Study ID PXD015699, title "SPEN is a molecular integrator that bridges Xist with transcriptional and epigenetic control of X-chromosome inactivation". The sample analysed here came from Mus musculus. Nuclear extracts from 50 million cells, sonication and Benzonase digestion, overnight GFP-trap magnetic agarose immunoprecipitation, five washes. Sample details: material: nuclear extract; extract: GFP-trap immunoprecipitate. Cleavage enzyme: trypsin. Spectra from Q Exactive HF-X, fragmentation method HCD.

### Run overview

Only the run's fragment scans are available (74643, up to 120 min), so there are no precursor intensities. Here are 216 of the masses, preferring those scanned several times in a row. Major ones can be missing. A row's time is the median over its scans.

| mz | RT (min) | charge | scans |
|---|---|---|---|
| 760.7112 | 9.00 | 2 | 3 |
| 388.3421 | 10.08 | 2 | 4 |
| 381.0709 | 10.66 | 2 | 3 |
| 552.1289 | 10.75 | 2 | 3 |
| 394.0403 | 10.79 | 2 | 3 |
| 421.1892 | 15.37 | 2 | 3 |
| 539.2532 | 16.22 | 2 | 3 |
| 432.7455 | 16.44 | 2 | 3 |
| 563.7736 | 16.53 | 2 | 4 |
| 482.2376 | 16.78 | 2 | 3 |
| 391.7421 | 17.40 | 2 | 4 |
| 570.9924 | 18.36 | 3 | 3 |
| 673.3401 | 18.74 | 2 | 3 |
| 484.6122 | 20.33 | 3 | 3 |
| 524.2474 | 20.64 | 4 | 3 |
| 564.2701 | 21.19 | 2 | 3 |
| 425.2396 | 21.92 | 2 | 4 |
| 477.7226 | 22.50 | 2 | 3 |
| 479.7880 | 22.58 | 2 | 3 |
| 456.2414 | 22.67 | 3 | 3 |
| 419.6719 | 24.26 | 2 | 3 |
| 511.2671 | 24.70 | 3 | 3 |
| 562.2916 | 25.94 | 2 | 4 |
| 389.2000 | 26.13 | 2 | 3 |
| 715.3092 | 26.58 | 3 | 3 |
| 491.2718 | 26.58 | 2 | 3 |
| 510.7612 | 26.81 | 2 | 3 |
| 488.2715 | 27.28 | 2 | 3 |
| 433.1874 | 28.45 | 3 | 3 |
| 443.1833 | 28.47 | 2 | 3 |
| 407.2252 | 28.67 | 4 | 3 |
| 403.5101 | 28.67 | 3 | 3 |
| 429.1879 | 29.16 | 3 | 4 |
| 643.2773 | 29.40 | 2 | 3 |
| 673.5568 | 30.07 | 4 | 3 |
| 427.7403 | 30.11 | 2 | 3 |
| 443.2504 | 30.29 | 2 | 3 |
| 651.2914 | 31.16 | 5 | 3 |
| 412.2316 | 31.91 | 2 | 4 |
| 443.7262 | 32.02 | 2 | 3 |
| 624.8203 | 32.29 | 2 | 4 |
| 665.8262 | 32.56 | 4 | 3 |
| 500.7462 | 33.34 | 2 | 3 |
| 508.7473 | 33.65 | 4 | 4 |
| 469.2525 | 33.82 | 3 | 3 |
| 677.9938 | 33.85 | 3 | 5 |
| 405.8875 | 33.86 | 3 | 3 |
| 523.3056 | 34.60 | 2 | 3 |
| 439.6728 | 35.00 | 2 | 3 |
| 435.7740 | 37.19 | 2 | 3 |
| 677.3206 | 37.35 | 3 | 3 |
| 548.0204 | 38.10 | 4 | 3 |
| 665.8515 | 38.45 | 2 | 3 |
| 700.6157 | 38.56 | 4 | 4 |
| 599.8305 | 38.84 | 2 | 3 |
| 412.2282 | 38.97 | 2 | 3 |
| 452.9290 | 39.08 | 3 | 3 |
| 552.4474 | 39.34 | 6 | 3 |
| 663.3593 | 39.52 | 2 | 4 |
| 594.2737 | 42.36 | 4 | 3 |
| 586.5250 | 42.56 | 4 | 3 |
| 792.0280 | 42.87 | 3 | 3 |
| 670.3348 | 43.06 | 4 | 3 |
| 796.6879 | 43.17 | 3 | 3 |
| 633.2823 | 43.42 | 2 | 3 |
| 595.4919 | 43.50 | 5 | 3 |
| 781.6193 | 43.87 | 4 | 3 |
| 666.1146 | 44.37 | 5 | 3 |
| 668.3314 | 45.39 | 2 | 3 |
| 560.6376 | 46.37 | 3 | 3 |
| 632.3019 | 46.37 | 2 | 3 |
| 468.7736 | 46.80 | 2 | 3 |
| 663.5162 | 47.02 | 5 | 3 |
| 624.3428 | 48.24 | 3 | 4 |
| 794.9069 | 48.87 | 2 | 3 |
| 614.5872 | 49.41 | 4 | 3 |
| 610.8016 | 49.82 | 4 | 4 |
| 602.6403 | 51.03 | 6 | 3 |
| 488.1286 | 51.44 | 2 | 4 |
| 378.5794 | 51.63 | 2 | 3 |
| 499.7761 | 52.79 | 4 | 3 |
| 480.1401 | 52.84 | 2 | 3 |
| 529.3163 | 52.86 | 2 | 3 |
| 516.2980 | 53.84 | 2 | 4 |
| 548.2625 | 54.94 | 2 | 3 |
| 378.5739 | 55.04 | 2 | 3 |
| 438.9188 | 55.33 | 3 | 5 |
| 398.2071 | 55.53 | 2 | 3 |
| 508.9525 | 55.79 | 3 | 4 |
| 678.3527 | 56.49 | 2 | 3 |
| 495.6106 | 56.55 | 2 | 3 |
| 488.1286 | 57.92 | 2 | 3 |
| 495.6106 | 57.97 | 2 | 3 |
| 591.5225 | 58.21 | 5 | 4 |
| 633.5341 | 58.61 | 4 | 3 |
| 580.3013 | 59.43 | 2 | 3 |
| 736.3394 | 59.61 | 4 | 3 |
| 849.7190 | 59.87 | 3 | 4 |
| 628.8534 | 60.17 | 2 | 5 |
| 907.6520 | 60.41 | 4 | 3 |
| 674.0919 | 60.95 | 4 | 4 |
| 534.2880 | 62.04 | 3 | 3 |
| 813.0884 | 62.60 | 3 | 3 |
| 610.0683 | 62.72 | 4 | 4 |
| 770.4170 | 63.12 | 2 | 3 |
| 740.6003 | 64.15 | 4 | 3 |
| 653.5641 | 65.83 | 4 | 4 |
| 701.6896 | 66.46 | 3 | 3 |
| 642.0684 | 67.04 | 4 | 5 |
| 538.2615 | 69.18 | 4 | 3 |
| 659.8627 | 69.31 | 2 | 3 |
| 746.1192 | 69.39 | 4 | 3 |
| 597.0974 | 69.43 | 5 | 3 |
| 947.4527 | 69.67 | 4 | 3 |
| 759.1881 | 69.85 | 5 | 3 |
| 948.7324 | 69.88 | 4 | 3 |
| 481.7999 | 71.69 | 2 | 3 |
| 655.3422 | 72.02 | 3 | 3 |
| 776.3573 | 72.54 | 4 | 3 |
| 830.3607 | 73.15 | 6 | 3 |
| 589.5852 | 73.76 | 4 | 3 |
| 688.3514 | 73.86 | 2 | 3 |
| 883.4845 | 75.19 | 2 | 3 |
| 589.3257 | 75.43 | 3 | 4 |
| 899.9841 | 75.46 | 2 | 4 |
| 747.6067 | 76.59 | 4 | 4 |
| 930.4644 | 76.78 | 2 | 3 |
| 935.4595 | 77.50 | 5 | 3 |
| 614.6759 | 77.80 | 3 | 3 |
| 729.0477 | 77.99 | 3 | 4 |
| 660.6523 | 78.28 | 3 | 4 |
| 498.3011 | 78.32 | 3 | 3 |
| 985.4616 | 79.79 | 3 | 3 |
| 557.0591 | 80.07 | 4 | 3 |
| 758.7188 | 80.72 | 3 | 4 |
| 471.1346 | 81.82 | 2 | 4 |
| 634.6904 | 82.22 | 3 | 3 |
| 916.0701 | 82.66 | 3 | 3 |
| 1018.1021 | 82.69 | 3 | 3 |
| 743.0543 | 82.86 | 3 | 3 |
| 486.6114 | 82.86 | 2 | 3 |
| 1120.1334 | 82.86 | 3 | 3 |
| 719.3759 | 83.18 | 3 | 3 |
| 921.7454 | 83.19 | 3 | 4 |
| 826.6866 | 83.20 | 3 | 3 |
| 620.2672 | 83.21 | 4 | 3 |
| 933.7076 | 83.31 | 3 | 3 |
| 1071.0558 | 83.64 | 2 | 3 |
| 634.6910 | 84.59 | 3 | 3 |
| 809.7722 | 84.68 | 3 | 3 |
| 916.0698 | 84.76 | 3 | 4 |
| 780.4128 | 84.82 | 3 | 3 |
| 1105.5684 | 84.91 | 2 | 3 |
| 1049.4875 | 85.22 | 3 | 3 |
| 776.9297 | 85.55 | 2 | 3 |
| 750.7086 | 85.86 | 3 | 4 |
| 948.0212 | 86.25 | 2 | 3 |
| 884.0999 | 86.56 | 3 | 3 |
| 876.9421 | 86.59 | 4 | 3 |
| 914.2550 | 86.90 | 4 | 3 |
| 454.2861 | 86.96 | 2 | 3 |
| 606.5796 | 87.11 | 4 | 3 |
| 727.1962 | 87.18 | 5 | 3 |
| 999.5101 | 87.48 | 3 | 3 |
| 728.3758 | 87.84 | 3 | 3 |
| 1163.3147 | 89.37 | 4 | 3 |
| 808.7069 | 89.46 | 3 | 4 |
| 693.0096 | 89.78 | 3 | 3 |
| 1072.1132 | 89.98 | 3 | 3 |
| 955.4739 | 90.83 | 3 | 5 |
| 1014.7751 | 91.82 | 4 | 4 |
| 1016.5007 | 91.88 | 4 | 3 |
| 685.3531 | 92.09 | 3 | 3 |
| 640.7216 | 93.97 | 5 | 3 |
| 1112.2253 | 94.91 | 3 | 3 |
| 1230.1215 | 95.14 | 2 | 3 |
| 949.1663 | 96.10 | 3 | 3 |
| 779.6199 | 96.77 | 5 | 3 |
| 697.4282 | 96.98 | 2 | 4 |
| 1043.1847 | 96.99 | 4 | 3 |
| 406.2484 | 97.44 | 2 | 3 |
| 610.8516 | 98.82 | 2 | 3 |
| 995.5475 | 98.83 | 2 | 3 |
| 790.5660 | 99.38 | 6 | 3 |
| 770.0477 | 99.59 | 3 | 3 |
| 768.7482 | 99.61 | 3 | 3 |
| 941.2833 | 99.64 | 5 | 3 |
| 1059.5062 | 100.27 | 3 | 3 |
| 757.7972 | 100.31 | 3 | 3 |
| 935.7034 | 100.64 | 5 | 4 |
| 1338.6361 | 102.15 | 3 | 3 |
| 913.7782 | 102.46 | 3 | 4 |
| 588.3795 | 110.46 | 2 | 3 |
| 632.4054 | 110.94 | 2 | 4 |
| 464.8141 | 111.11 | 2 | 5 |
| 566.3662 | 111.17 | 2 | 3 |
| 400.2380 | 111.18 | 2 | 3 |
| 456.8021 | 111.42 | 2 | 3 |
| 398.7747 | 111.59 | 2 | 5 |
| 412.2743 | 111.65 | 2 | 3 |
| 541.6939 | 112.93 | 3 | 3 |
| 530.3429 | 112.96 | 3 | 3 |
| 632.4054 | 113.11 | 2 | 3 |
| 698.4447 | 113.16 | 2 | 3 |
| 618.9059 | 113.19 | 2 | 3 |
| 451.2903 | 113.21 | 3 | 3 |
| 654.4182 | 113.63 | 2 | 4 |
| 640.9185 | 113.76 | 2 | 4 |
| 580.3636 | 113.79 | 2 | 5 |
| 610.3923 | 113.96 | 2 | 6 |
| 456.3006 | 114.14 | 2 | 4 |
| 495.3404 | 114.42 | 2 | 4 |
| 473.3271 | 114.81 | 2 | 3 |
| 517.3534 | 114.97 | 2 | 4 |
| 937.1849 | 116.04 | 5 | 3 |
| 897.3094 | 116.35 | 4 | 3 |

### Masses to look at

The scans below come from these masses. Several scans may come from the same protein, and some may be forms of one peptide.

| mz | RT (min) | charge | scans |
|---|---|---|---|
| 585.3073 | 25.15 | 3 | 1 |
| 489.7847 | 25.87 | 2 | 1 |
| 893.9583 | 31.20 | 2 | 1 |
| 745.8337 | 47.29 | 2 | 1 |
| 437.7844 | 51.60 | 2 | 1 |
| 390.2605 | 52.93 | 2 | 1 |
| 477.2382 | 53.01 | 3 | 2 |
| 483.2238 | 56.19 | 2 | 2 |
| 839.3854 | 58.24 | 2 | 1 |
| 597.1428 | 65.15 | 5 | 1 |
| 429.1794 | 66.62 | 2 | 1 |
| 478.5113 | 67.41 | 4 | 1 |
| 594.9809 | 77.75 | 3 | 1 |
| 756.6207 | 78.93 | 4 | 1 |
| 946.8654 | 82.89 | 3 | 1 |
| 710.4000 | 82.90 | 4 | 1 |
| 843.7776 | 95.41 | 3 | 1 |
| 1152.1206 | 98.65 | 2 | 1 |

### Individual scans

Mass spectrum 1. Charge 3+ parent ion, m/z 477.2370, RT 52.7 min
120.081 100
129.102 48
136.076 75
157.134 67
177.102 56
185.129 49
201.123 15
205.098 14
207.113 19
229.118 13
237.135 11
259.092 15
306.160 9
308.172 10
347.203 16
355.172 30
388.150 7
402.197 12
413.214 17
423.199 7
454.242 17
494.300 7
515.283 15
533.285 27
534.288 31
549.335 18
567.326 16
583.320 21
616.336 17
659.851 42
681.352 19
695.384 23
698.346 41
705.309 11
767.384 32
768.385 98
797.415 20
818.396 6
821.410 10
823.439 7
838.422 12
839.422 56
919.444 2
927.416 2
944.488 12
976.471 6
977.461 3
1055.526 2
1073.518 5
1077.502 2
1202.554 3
Ions assigned:
y3 +HEK: 413.214
y3++: 207.113
y5 +GL: 583.320
y6 +D: 698.346
y7 +V: 797.415
y8 +F: 944.488
y9 +E: 1073.518
y10 +E: 1202.554
y1-H2O: 129.102
y9-H2O: 1055.526
GLH internal: 308.172
DGLH internal: 423.199
F immonium: 120.081
Best match: AGVEEFVDGLHEK
Assignment confidence: very strong, 99%
From: Protein TASOR (Tasor, Q69ZR9)
Likely interfering peptide: IASFWATR, charge 2, m/z 476.26; its peaks: b2 185.129, y3 347.203, y4 533.285, y6 767.384, y7 838.422

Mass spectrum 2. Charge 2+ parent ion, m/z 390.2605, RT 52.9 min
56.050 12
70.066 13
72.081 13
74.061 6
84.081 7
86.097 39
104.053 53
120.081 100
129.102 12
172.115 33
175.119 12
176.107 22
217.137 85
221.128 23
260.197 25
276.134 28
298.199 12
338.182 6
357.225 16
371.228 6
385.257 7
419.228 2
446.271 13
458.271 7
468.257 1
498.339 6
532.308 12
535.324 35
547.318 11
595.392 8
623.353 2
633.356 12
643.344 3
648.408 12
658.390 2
Ions assigned:
y1 +R: 175.119
y3 +LP: 385.257
y4 +L: 498.339
y5 +P: 595.392
y5++: 298.199
P immonium: 70.066
L/I immonium: 86.097
Best match: AIPLLPR
Assignment confidence: strong, 85%
From: PACRG-like protein (Pacrgl, Q9D3X5) (or a close relative)

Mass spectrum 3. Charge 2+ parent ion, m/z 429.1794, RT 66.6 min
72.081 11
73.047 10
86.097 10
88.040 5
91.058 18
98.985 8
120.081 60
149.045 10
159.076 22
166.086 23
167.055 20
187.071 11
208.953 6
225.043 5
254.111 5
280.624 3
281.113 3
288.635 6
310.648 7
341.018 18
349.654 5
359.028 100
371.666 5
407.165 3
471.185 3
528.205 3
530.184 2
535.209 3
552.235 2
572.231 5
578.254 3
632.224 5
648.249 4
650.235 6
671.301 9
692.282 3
Ions assigned: no assignments
Best match: unknown

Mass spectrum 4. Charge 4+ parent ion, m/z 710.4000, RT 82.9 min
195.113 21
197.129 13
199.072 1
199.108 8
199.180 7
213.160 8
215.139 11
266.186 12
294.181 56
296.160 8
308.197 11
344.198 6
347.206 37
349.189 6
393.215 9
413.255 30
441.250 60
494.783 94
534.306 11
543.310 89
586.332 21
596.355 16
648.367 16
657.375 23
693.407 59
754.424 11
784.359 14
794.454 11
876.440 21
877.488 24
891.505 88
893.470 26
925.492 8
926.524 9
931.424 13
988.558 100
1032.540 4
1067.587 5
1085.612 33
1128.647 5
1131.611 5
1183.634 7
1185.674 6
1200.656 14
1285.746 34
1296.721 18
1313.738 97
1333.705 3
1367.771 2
Ions assigned:
y5: 596.355
y6 +P: 693.407
y6++: 347.206
y7 +T: 794.454
y8 +P: 891.505
y9 +P: 988.558
y9++: 494.783
y10 +P: 1085.612
y10++: 543.310
b8: 893.470
b11 +PPL: 1200.656
b12 +L: 1313.738
b12++: 657.375
b14++ +PP: 754.424
b16++ +VF: 877.488
y10-H2O++: 534.306
b8-NH3: 876.440
b11-NH3: 1183.634
b12-NH3: 1296.721
b12-H2O++: 648.367
a12: 1285.746
PP internal: 195.113
PV internal: 197.129
PT internal: 199.108
PPV internal: 294.181
PPT internal: 296.160
PPL internal: 308.197
PVF internal: 344.198
PPPT internal: 393.215
PPVF internal: 441.250
Best match: QGPPRPPYPPLLPPVFPPPTPPPQVR
Assignment confidence: strong, 90%
From: Cullin-4B (Cul4b, A2A432)

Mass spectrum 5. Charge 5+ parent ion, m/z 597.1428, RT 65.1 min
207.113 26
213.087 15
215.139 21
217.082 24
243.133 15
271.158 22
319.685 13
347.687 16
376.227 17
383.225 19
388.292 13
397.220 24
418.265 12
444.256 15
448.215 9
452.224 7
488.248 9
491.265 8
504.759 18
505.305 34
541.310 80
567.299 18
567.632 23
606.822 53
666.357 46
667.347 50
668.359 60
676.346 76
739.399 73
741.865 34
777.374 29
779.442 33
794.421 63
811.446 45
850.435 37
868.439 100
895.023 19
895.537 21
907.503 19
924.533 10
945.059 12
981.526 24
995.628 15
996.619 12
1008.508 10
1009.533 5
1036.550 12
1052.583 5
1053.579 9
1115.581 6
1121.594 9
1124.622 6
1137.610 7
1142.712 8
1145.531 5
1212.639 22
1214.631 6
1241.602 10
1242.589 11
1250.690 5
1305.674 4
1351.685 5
Ions assigned:
y3 +LKK: 388.292
y9: 995.628
y15++: 895.023
b2 +TL: 215.139
b6: 666.357
b7 +L: 779.442
Best match: TLSHNLLVSEVYNQLKFPVKPADLKK
Assignment confidence: strong, 90%
From: Cullin-4B (Cul4b, A2A432)
Likely interfering peptide: QLYHLGVIEAYSGLTK, charge 3, m/z 597.99; its peaks: y4 418.265, y6 668.359, y7 739.399, b7 811.446, y8 868.439, b8 924.533, y9 981.526, b9 1053.579, y11 1137.610

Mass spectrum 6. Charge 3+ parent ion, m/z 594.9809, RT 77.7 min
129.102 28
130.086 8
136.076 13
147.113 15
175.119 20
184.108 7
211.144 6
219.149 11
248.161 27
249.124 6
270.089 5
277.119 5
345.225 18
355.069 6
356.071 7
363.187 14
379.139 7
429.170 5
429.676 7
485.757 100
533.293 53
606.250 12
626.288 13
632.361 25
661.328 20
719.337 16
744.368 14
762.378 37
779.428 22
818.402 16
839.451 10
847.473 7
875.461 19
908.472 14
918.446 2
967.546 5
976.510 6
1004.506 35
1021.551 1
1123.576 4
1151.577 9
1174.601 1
Ions assigned:
y1 +K: 147.113
y2 +T: 248.161
y3 +D: 363.187
y5 +GI: 533.293
y6 +V: 632.361
y7 +F: 779.428
y8 +E: 908.472
y9 +L: 1021.551
b5: 661.328
b6 +T: 762.378
b7 +L: 875.461
b8 +E: 1004.506
b9 +F: 1151.577
y1-H2O: 129.102
y1-NH3: 130.086
b6-H2O: 744.368
a8: 976.510
a9: 1123.576
FE-CO internal: 249.124
FE internal: 277.119
Best match: LRFEDTLEFVGIDTK
Assignment confidence: very strong, 99%
From: Cullin-4B (Cul4b, A2A432)

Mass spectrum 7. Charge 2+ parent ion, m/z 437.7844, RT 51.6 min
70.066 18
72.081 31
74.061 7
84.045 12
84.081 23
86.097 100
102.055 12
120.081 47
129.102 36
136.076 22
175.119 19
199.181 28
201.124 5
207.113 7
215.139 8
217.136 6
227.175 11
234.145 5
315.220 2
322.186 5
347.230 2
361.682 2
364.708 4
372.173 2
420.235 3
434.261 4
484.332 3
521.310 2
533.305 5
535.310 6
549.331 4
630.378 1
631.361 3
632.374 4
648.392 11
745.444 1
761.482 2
Ions assigned:
y2 +SK: 234.145
y3 +L: 347.230
y4 +S: 434.261
y5 +T: 535.310
y6 +L: 648.392
y7 +L: 761.482
b2 +LL: 227.175
y1-H2O: 129.102
y6-H2O: 630.378
y6-NH3: 631.361
a2: 199.181
T immonium: 74.061
K-NH3 immonium: 84.081
L/I immonium: 86.097
Best match: LLLTSLSK
Assignment confidence: very strong, 99%
From: PACRG-like protein (Pacrgl, Q9D3X5)

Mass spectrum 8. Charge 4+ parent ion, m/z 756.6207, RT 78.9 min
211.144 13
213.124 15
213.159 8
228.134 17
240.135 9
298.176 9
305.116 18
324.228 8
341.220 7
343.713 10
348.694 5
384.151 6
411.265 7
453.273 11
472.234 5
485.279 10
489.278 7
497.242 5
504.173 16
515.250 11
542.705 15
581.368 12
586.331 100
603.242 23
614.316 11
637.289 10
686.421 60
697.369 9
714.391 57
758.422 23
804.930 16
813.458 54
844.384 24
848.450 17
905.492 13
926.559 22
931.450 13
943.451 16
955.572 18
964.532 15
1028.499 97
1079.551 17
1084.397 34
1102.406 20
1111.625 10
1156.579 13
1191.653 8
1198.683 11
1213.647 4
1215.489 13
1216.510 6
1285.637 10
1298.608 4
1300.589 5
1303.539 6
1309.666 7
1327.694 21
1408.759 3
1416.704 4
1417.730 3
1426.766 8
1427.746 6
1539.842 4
Ions assigned:
y8: 931.450
y9 +P: 1028.499
y10 +K: 1156.579
y11 +E: 1285.637
y14++ +PLL: 804.930
y15++ +S: 848.450
b3 +S(-h2o)VA: 240.135
b11: 1102.406
b12 +L: 1215.489
b6-H2O++: 305.116
b11-H2O: 1084.397
b11-H2O++: 542.705
LSP internal: 298.176
PLL internal: 324.228
PLLE internal: 453.273
PLLEK internal: 581.368
Best match: S(-h2o)VAHM(ox)CVECGSLLSPLLEKPPPSWSAMR
Assignment confidence: very weak, 20%
Other candidates: SVAHM(ox)CVE(-h2o)CGSLLSPLLEKPPPSWSAMR (very weak, 10%); SVAHM(ox)CVECGS(-h2o)LLSPLLEKPPPSWSAMR (very weak, 10%)
From: DNA-directed RNA polymerase I subunit RPA2 (Polr1b, P70700), if the peptide is right

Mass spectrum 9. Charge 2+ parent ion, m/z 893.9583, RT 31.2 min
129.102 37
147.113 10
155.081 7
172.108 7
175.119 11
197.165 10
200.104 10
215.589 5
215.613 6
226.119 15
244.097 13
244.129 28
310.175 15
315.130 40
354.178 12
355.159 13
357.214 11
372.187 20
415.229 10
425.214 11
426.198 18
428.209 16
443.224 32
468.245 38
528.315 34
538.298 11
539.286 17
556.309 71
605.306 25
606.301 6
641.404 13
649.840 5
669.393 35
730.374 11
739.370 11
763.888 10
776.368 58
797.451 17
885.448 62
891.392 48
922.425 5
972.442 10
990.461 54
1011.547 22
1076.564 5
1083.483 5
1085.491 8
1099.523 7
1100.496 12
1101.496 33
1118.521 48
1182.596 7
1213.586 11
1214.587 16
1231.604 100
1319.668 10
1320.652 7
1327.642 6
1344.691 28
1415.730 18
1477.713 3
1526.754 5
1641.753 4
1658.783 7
Ions assigned:
y1 +K: 147.113
y2 +Y: 310.175
y4 +GT: 468.245
y5 +H: 605.306
y7 +GN: 776.368
y8 +D: 891.392
y9 +V: 990.461
y10 +Q: 1118.521
y11 +L: 1231.604
y12 +I: 1344.691
y13 +A: 1415.730
b2 +KD: 244.129
b3 +Q: 372.187
b4 +A: 443.224
b5 +I: 556.309
b6 +L: 669.393
b7 +Q: 797.451
b9 +VD: 1011.547
b12 +GNH: 1319.668
b14++ +GT: 739.370
y1-H2O: 129.102
y10-NH3: 1101.496
y11-H2O: 1213.586
y11-NH3: 1214.587
y14-NH3: 1526.754
y14-NH3++: 763.888
b2-H2O: 226.119
b3-H2O: 354.178
b3-NH3: 355.159
b4-H2O: 425.214
b4-NH3: 426.198
b5-H2O: 538.298
b5-NH3: 539.286
b14-H2O++: 730.374
a4: 415.229
a5: 528.315
precursor-NH3++: 885.448
QA-CO internal: 172.108
QA internal: 200.104
DQA internal: 315.130
Best match: KDQAILQVDGNHGTYK
Assignment confidence: very strong, 99%
From: PHD finger protein 11 (Phf11, A6H5X4)

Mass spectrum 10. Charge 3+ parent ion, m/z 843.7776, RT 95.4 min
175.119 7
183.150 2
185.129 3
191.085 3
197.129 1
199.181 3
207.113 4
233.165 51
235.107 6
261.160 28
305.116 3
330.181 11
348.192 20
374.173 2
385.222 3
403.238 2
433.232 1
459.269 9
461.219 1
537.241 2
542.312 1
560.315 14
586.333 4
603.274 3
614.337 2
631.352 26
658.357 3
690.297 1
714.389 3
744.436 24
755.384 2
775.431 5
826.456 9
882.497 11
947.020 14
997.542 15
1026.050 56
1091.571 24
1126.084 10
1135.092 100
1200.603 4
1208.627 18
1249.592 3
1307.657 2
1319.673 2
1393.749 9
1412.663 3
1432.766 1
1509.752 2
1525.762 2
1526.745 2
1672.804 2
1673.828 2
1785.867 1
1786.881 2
Ions assigned:
y1 +R: 175.119
y4 +GNL: 459.269
y5 +T: 560.315
y6 +A: 631.352
y7 +L: 744.436
y12: 1393.749
y13++ +R: 775.431
y15++ +LT: 882.497
y16++ +E: 947.020
y17++ +T: 997.542
y18++ +G: 1026.050
y19++ +M: 1091.571
y20++ +S: 1135.092
y21++ +F: 1208.627
b2 +IF: 261.160
b3 +S: 348.192
b13: 1509.752
b13++: 755.384
b14 +Y: 1672.804
y3-NH3: 385.222
y5-H2O: 542.312
y20-H2O++: 1126.084
b3-H2O: 330.181
b4-H2O: 461.219
a2: 233.165
LA internal: 185.129
FS-CO internal: 207.113
FS internal: 235.107
PFE internal: 374.173
Best match: IFSMGTELTRPFEYLLATGNLR
Assignment confidence: very strong, 99%
From: DNA-directed RNA polymerase I subunit RPA2 (Polr1b, P70700)

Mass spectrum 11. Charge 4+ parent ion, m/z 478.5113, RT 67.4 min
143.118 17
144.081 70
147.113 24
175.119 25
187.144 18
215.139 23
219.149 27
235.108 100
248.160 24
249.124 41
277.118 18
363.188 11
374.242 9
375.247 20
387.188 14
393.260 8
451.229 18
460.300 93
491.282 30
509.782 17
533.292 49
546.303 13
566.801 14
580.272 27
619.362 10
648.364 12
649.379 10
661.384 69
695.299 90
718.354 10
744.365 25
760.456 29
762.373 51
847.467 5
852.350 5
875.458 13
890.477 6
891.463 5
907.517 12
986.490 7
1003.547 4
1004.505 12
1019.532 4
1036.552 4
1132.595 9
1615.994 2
Ions assigned: no assignments
Best match: no reliable match

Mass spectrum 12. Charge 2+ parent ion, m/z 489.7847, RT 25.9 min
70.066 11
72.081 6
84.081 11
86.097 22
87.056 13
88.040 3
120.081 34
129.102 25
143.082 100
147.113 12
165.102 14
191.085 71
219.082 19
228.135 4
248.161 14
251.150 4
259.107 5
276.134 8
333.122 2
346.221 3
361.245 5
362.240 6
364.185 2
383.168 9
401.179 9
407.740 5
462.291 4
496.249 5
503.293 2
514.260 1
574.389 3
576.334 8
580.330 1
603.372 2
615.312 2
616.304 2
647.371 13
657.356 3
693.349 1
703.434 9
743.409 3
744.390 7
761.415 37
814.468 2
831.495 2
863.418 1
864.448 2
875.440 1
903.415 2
Ions assigned:
y1 +K: 147.113
y3 +KS: 362.240
y5 +VI: 574.389
y6 +E: 703.434
y7 +Q: 831.495
b2 +FQ: 276.134
y1-H2O: 129.102
y7-NH3: 814.468
y7-NH3++: 407.740
b2-NH3: 259.107
V immonium: 72.081
K-NH3 immonium: 84.081
L/I immonium: 86.097
F immonium: 120.081
Best match: FQEVIKSK
Assignment confidence: very strong, 99%
From: PHD finger protein 11 (Phf11, A6H5X4)

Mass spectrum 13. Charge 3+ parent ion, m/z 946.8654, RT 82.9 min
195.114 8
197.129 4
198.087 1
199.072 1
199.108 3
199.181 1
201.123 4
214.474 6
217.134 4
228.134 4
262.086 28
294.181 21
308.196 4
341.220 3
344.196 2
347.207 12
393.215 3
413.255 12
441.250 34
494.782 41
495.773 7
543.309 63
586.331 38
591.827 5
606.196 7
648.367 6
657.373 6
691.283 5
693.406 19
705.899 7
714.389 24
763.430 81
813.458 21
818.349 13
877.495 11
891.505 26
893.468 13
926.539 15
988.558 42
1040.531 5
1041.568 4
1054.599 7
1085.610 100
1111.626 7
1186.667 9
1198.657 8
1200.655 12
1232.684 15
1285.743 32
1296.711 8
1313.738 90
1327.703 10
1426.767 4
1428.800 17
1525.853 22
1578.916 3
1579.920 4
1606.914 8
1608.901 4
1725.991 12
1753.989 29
The same neutral mass as scan 4, at another charge and at about the same time. Shared peaks include scan 4's b16++, y6, y6++, y8, y9, y9++, y10 and y10++.
Ions assigned:
y6: 693.406
y6++: 347.207
y8 +PT: 891.505
y9 +P: 988.558
y9++: 494.782
y10 +P: 1085.610
y10++: 543.309
y11 +F: 1232.684
y13 +PV: 1428.800
y14 +P: 1525.853
y14++: 763.430
b8: 893.468
b11 +PPL: 1200.655
b12 +L: 1313.738
b12++: 657.373
b13++ +P: 705.899
b15 +PV: 1606.914
b16 +F: 1753.989
b16++: 877.495
b11-H2O++: 591.827
b12-NH3: 1296.711
b12-H2O++: 648.367
a12: 1285.743
a15: 1578.916
a16: 1725.991
PP internal: 195.114
PV internal: 197.129
PT internal: 199.108
QV internal: 228.134
PPV internal: 294.181
PPL internal: 308.196
PVF internal: 344.196
PPPT internal: 393.215
PPVF internal: 441.250
a15 13C: 1579.920
Best match: QGPPRPPYPPLLPPVFPPPTPPPQVR
Assignment confidence: strong, 90%
From: Cullin-4B (Cul4b, A2A432)

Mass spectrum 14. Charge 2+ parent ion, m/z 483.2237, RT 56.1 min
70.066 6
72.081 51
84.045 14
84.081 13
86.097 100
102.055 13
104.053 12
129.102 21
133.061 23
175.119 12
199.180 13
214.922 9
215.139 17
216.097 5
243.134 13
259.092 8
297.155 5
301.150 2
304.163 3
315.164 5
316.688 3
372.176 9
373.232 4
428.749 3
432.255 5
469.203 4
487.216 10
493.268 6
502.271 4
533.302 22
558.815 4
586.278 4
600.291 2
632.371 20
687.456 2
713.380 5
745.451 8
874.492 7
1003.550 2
Ions assigned: no assignments
Best match: none found

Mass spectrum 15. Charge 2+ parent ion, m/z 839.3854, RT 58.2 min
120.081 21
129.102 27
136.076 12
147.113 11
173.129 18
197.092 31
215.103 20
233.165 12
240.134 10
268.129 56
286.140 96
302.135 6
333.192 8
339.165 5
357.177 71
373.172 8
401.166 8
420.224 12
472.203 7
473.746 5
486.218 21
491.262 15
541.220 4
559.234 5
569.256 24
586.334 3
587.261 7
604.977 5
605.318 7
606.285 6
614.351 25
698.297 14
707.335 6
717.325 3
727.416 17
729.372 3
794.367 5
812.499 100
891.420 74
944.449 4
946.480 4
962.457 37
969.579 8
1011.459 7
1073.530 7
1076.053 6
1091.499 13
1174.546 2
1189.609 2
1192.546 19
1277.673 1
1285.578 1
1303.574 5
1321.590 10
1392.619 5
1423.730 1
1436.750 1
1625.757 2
Ions assigned:
y1 +K: 147.113
y2 +W: 333.192
y3 +S: 420.224
y4 +A: 491.262
y5 +D: 606.285
y6 +T: 707.335
y7 +S: 794.367
y8 +P: 891.420
y9 +A: 962.457
y10 +E: 1091.499
y11 +T: 1192.546
y12 +E: 1321.590
y13 +A: 1392.619
b2 +(ac)-AT: 215.103
b3 +A: 286.140
b4 +A: 357.177
b5 +E: 486.218
b6 +T: 587.261
y1-H2O: 129.102
y9-H2O: 944.449
y11-H2O: 1174.546
y12-H2O: 1303.574
b2-H2O: 197.092
b3-H2O: 268.129
b4-H2O: 339.165
b6-H2O: 569.256
b7-H2O: 698.297
AET internal: 302.135
TAAE internal: 373.172
PSTD internal: 401.166
PSTDA internal: 472.203
PSTDAS internal: 559.234
Best match: (ac)-ATAAETEAPSTDASWK
Assignment confidence: very strong, 99%
From: Protein TASOR (Tasor, Q69ZR9)

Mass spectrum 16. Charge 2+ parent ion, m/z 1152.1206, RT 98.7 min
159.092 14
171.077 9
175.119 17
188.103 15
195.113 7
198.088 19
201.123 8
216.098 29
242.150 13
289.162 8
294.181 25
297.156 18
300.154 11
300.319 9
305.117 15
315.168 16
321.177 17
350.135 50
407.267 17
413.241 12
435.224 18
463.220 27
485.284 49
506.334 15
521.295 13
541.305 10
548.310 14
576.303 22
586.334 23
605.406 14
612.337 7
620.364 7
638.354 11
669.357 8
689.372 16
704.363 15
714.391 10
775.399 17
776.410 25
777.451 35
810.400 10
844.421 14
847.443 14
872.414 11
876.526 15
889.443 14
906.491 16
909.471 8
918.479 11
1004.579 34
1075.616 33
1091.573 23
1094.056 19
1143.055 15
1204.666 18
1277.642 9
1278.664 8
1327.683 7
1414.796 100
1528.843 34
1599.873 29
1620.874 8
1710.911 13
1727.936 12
Ions assigned:
y2 +FK: 294.181
y3 +I: 407.267
y4 +V: 506.334
y5 +V: 605.406
y7 +GD: 777.451
y8 +V: 876.526
y10 +GA: 1004.579
y11 +A: 1075.616
y12 +E: 1204.666
y14 +PL: 1414.796
y15 +N: 1528.843
y16 +A: 1599.873
y17 +Q: 1727.936
b3 +YAD: 350.135
b4 +L: 463.220
b5 +L: 576.303
b6 +Q: 704.363
b7 +A: 775.399
b8 +N: 889.443
y17-NH3: 1710.911
b8-NH3: 872.414
a4: 435.224
a5: 548.310
LQ internal: 242.150
ADL internal: 300.154
ADLL internal: 413.241
Best match: YADLLQANPLEAGAVGDVVIFK
Assignment confidence: very strong, 99%
From: Protein TASOR (Tasor, Q69ZR9)

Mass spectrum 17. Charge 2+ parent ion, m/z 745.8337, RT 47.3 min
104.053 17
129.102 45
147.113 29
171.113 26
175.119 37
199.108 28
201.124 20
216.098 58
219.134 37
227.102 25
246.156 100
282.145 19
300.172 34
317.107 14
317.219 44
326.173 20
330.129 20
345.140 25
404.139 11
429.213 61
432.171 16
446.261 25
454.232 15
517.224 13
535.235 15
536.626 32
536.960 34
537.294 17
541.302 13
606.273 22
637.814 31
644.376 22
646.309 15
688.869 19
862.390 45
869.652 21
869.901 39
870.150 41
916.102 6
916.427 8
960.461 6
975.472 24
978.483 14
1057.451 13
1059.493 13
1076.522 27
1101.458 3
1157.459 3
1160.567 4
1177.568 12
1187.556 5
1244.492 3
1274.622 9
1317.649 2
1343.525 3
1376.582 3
Ions assigned:
y2 +SL: 219.134
y6: 535.235
y7 +A: 606.273
y11: 1059.493
b2 +SQ: 216.098
b3 +E: 345.140
b4 +S: 432.171
y2-H2O: 201.124
y6-H2O: 517.224
Best match: SQESPEVQAGSGDSL
Assignment confidence: strong, 90%
From: PHD finger protein 11 (Phf11, A6H5X4)

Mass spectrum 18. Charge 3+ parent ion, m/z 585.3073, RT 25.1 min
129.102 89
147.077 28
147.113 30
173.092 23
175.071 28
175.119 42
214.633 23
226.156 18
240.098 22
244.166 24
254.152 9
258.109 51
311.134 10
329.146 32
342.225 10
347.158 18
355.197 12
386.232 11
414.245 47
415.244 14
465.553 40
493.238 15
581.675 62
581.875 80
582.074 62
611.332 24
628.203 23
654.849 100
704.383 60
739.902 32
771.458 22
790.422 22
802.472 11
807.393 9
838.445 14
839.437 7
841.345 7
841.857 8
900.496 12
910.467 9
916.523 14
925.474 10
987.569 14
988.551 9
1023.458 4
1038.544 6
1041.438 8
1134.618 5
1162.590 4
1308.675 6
Ions assigned:
y1 +K: 147.113
y8: 802.472
y9 +N: 916.523
y10 +A: 987.569
y11 +F: 1134.618
y12++ +S: 611.332
y13 +S: 1308.675
y13++: 654.849
y14++ +V: 704.383
y15++ +A: 739.902
y16++ +T: 790.422
b2 +SS: 175.071
b4 +TA: 347.158
y1-H2O: 129.102
b3-H2O: 258.109
b4-H2O: 329.146
a2: 147.077
Best match: SSTAVSSFANSKPGSAKK
Assignment confidence: very strong, 99%
From: Cullin-4B (Cul4b, A2A432)

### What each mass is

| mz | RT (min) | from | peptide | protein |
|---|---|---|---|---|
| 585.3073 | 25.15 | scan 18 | SSTAVSSFANSKPGSAKK | Cul4b |
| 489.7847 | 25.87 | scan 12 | FQEVIKSK | Phf11 |
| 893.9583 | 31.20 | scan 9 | KDQAILQVDGNHGTYK | Phf11 |
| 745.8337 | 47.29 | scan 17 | SQESPEVQAGSGDSL | Phf11 |
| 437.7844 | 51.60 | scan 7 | LLLTSLSK | Pacrgl |
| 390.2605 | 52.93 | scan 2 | AIPLLPR | Pacrgl (or a close relative) |
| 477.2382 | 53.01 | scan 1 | AGVEEFVDGLHEK | Tasor |
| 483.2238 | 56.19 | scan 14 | unlabelled | - |
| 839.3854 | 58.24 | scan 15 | (ac)-ATAAETEAPSTDASWK | Tasor |
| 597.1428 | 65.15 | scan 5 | TLSHNLLVSEVYNQLKFPVKPADLKK | Cul4b |
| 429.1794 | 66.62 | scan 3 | unlabelled | - |
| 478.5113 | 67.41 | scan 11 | unlabelled | - |
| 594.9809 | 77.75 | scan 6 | LRFEDTLEFVGIDTK | Cul4b |
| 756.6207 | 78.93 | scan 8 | S(-h2o)VAHM(ox)CVECGSLLSPLLEKPPPSWSAMR (only a guess) | Polr1b, if the peptide is right |
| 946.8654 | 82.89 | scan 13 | QGPPRPPYPPLLPPVFPPPTPPPQVR | Cul4b |
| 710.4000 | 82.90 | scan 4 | QGPPRPPYPPLLPPVFPPPTPPPQVR | Cul4b |
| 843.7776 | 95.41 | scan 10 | IFSMGTELTRPFEYLLATGNLR | Polr1b |
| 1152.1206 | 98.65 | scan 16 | YADLLQANPLEAGAVGDVVIFK | Tasor |

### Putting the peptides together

- Scans 1, 15 and 16: 3 peptides of Protein TASOR (Tasor, Q69ZR9). These scans cover residues 2-17, 216-237 and 1027-1039 of its 1610 residues.
- Scans 2 and 7: 2 peptides of PACRG-like protein (Pacrgl, Q9D3X5). These scans cover residues 152-158 and 199-206 of its 248 residues. 1 of the peptides could also come from a close relative.
- Scans 4, 5, 6, 13 and 18: 4 peptides of Cullin-4B (Cul4b, A2A432). These scans cover residues 34-59, 173-187, 236-253 and 920-945 of its 970 residues.
- Scans 9, 12 and 17: 3 peptides of PHD finger protein 11 (Phf11, A6H5X4). These scans cover residues 121-136, 262-269 and 323-337 of its 337 residues.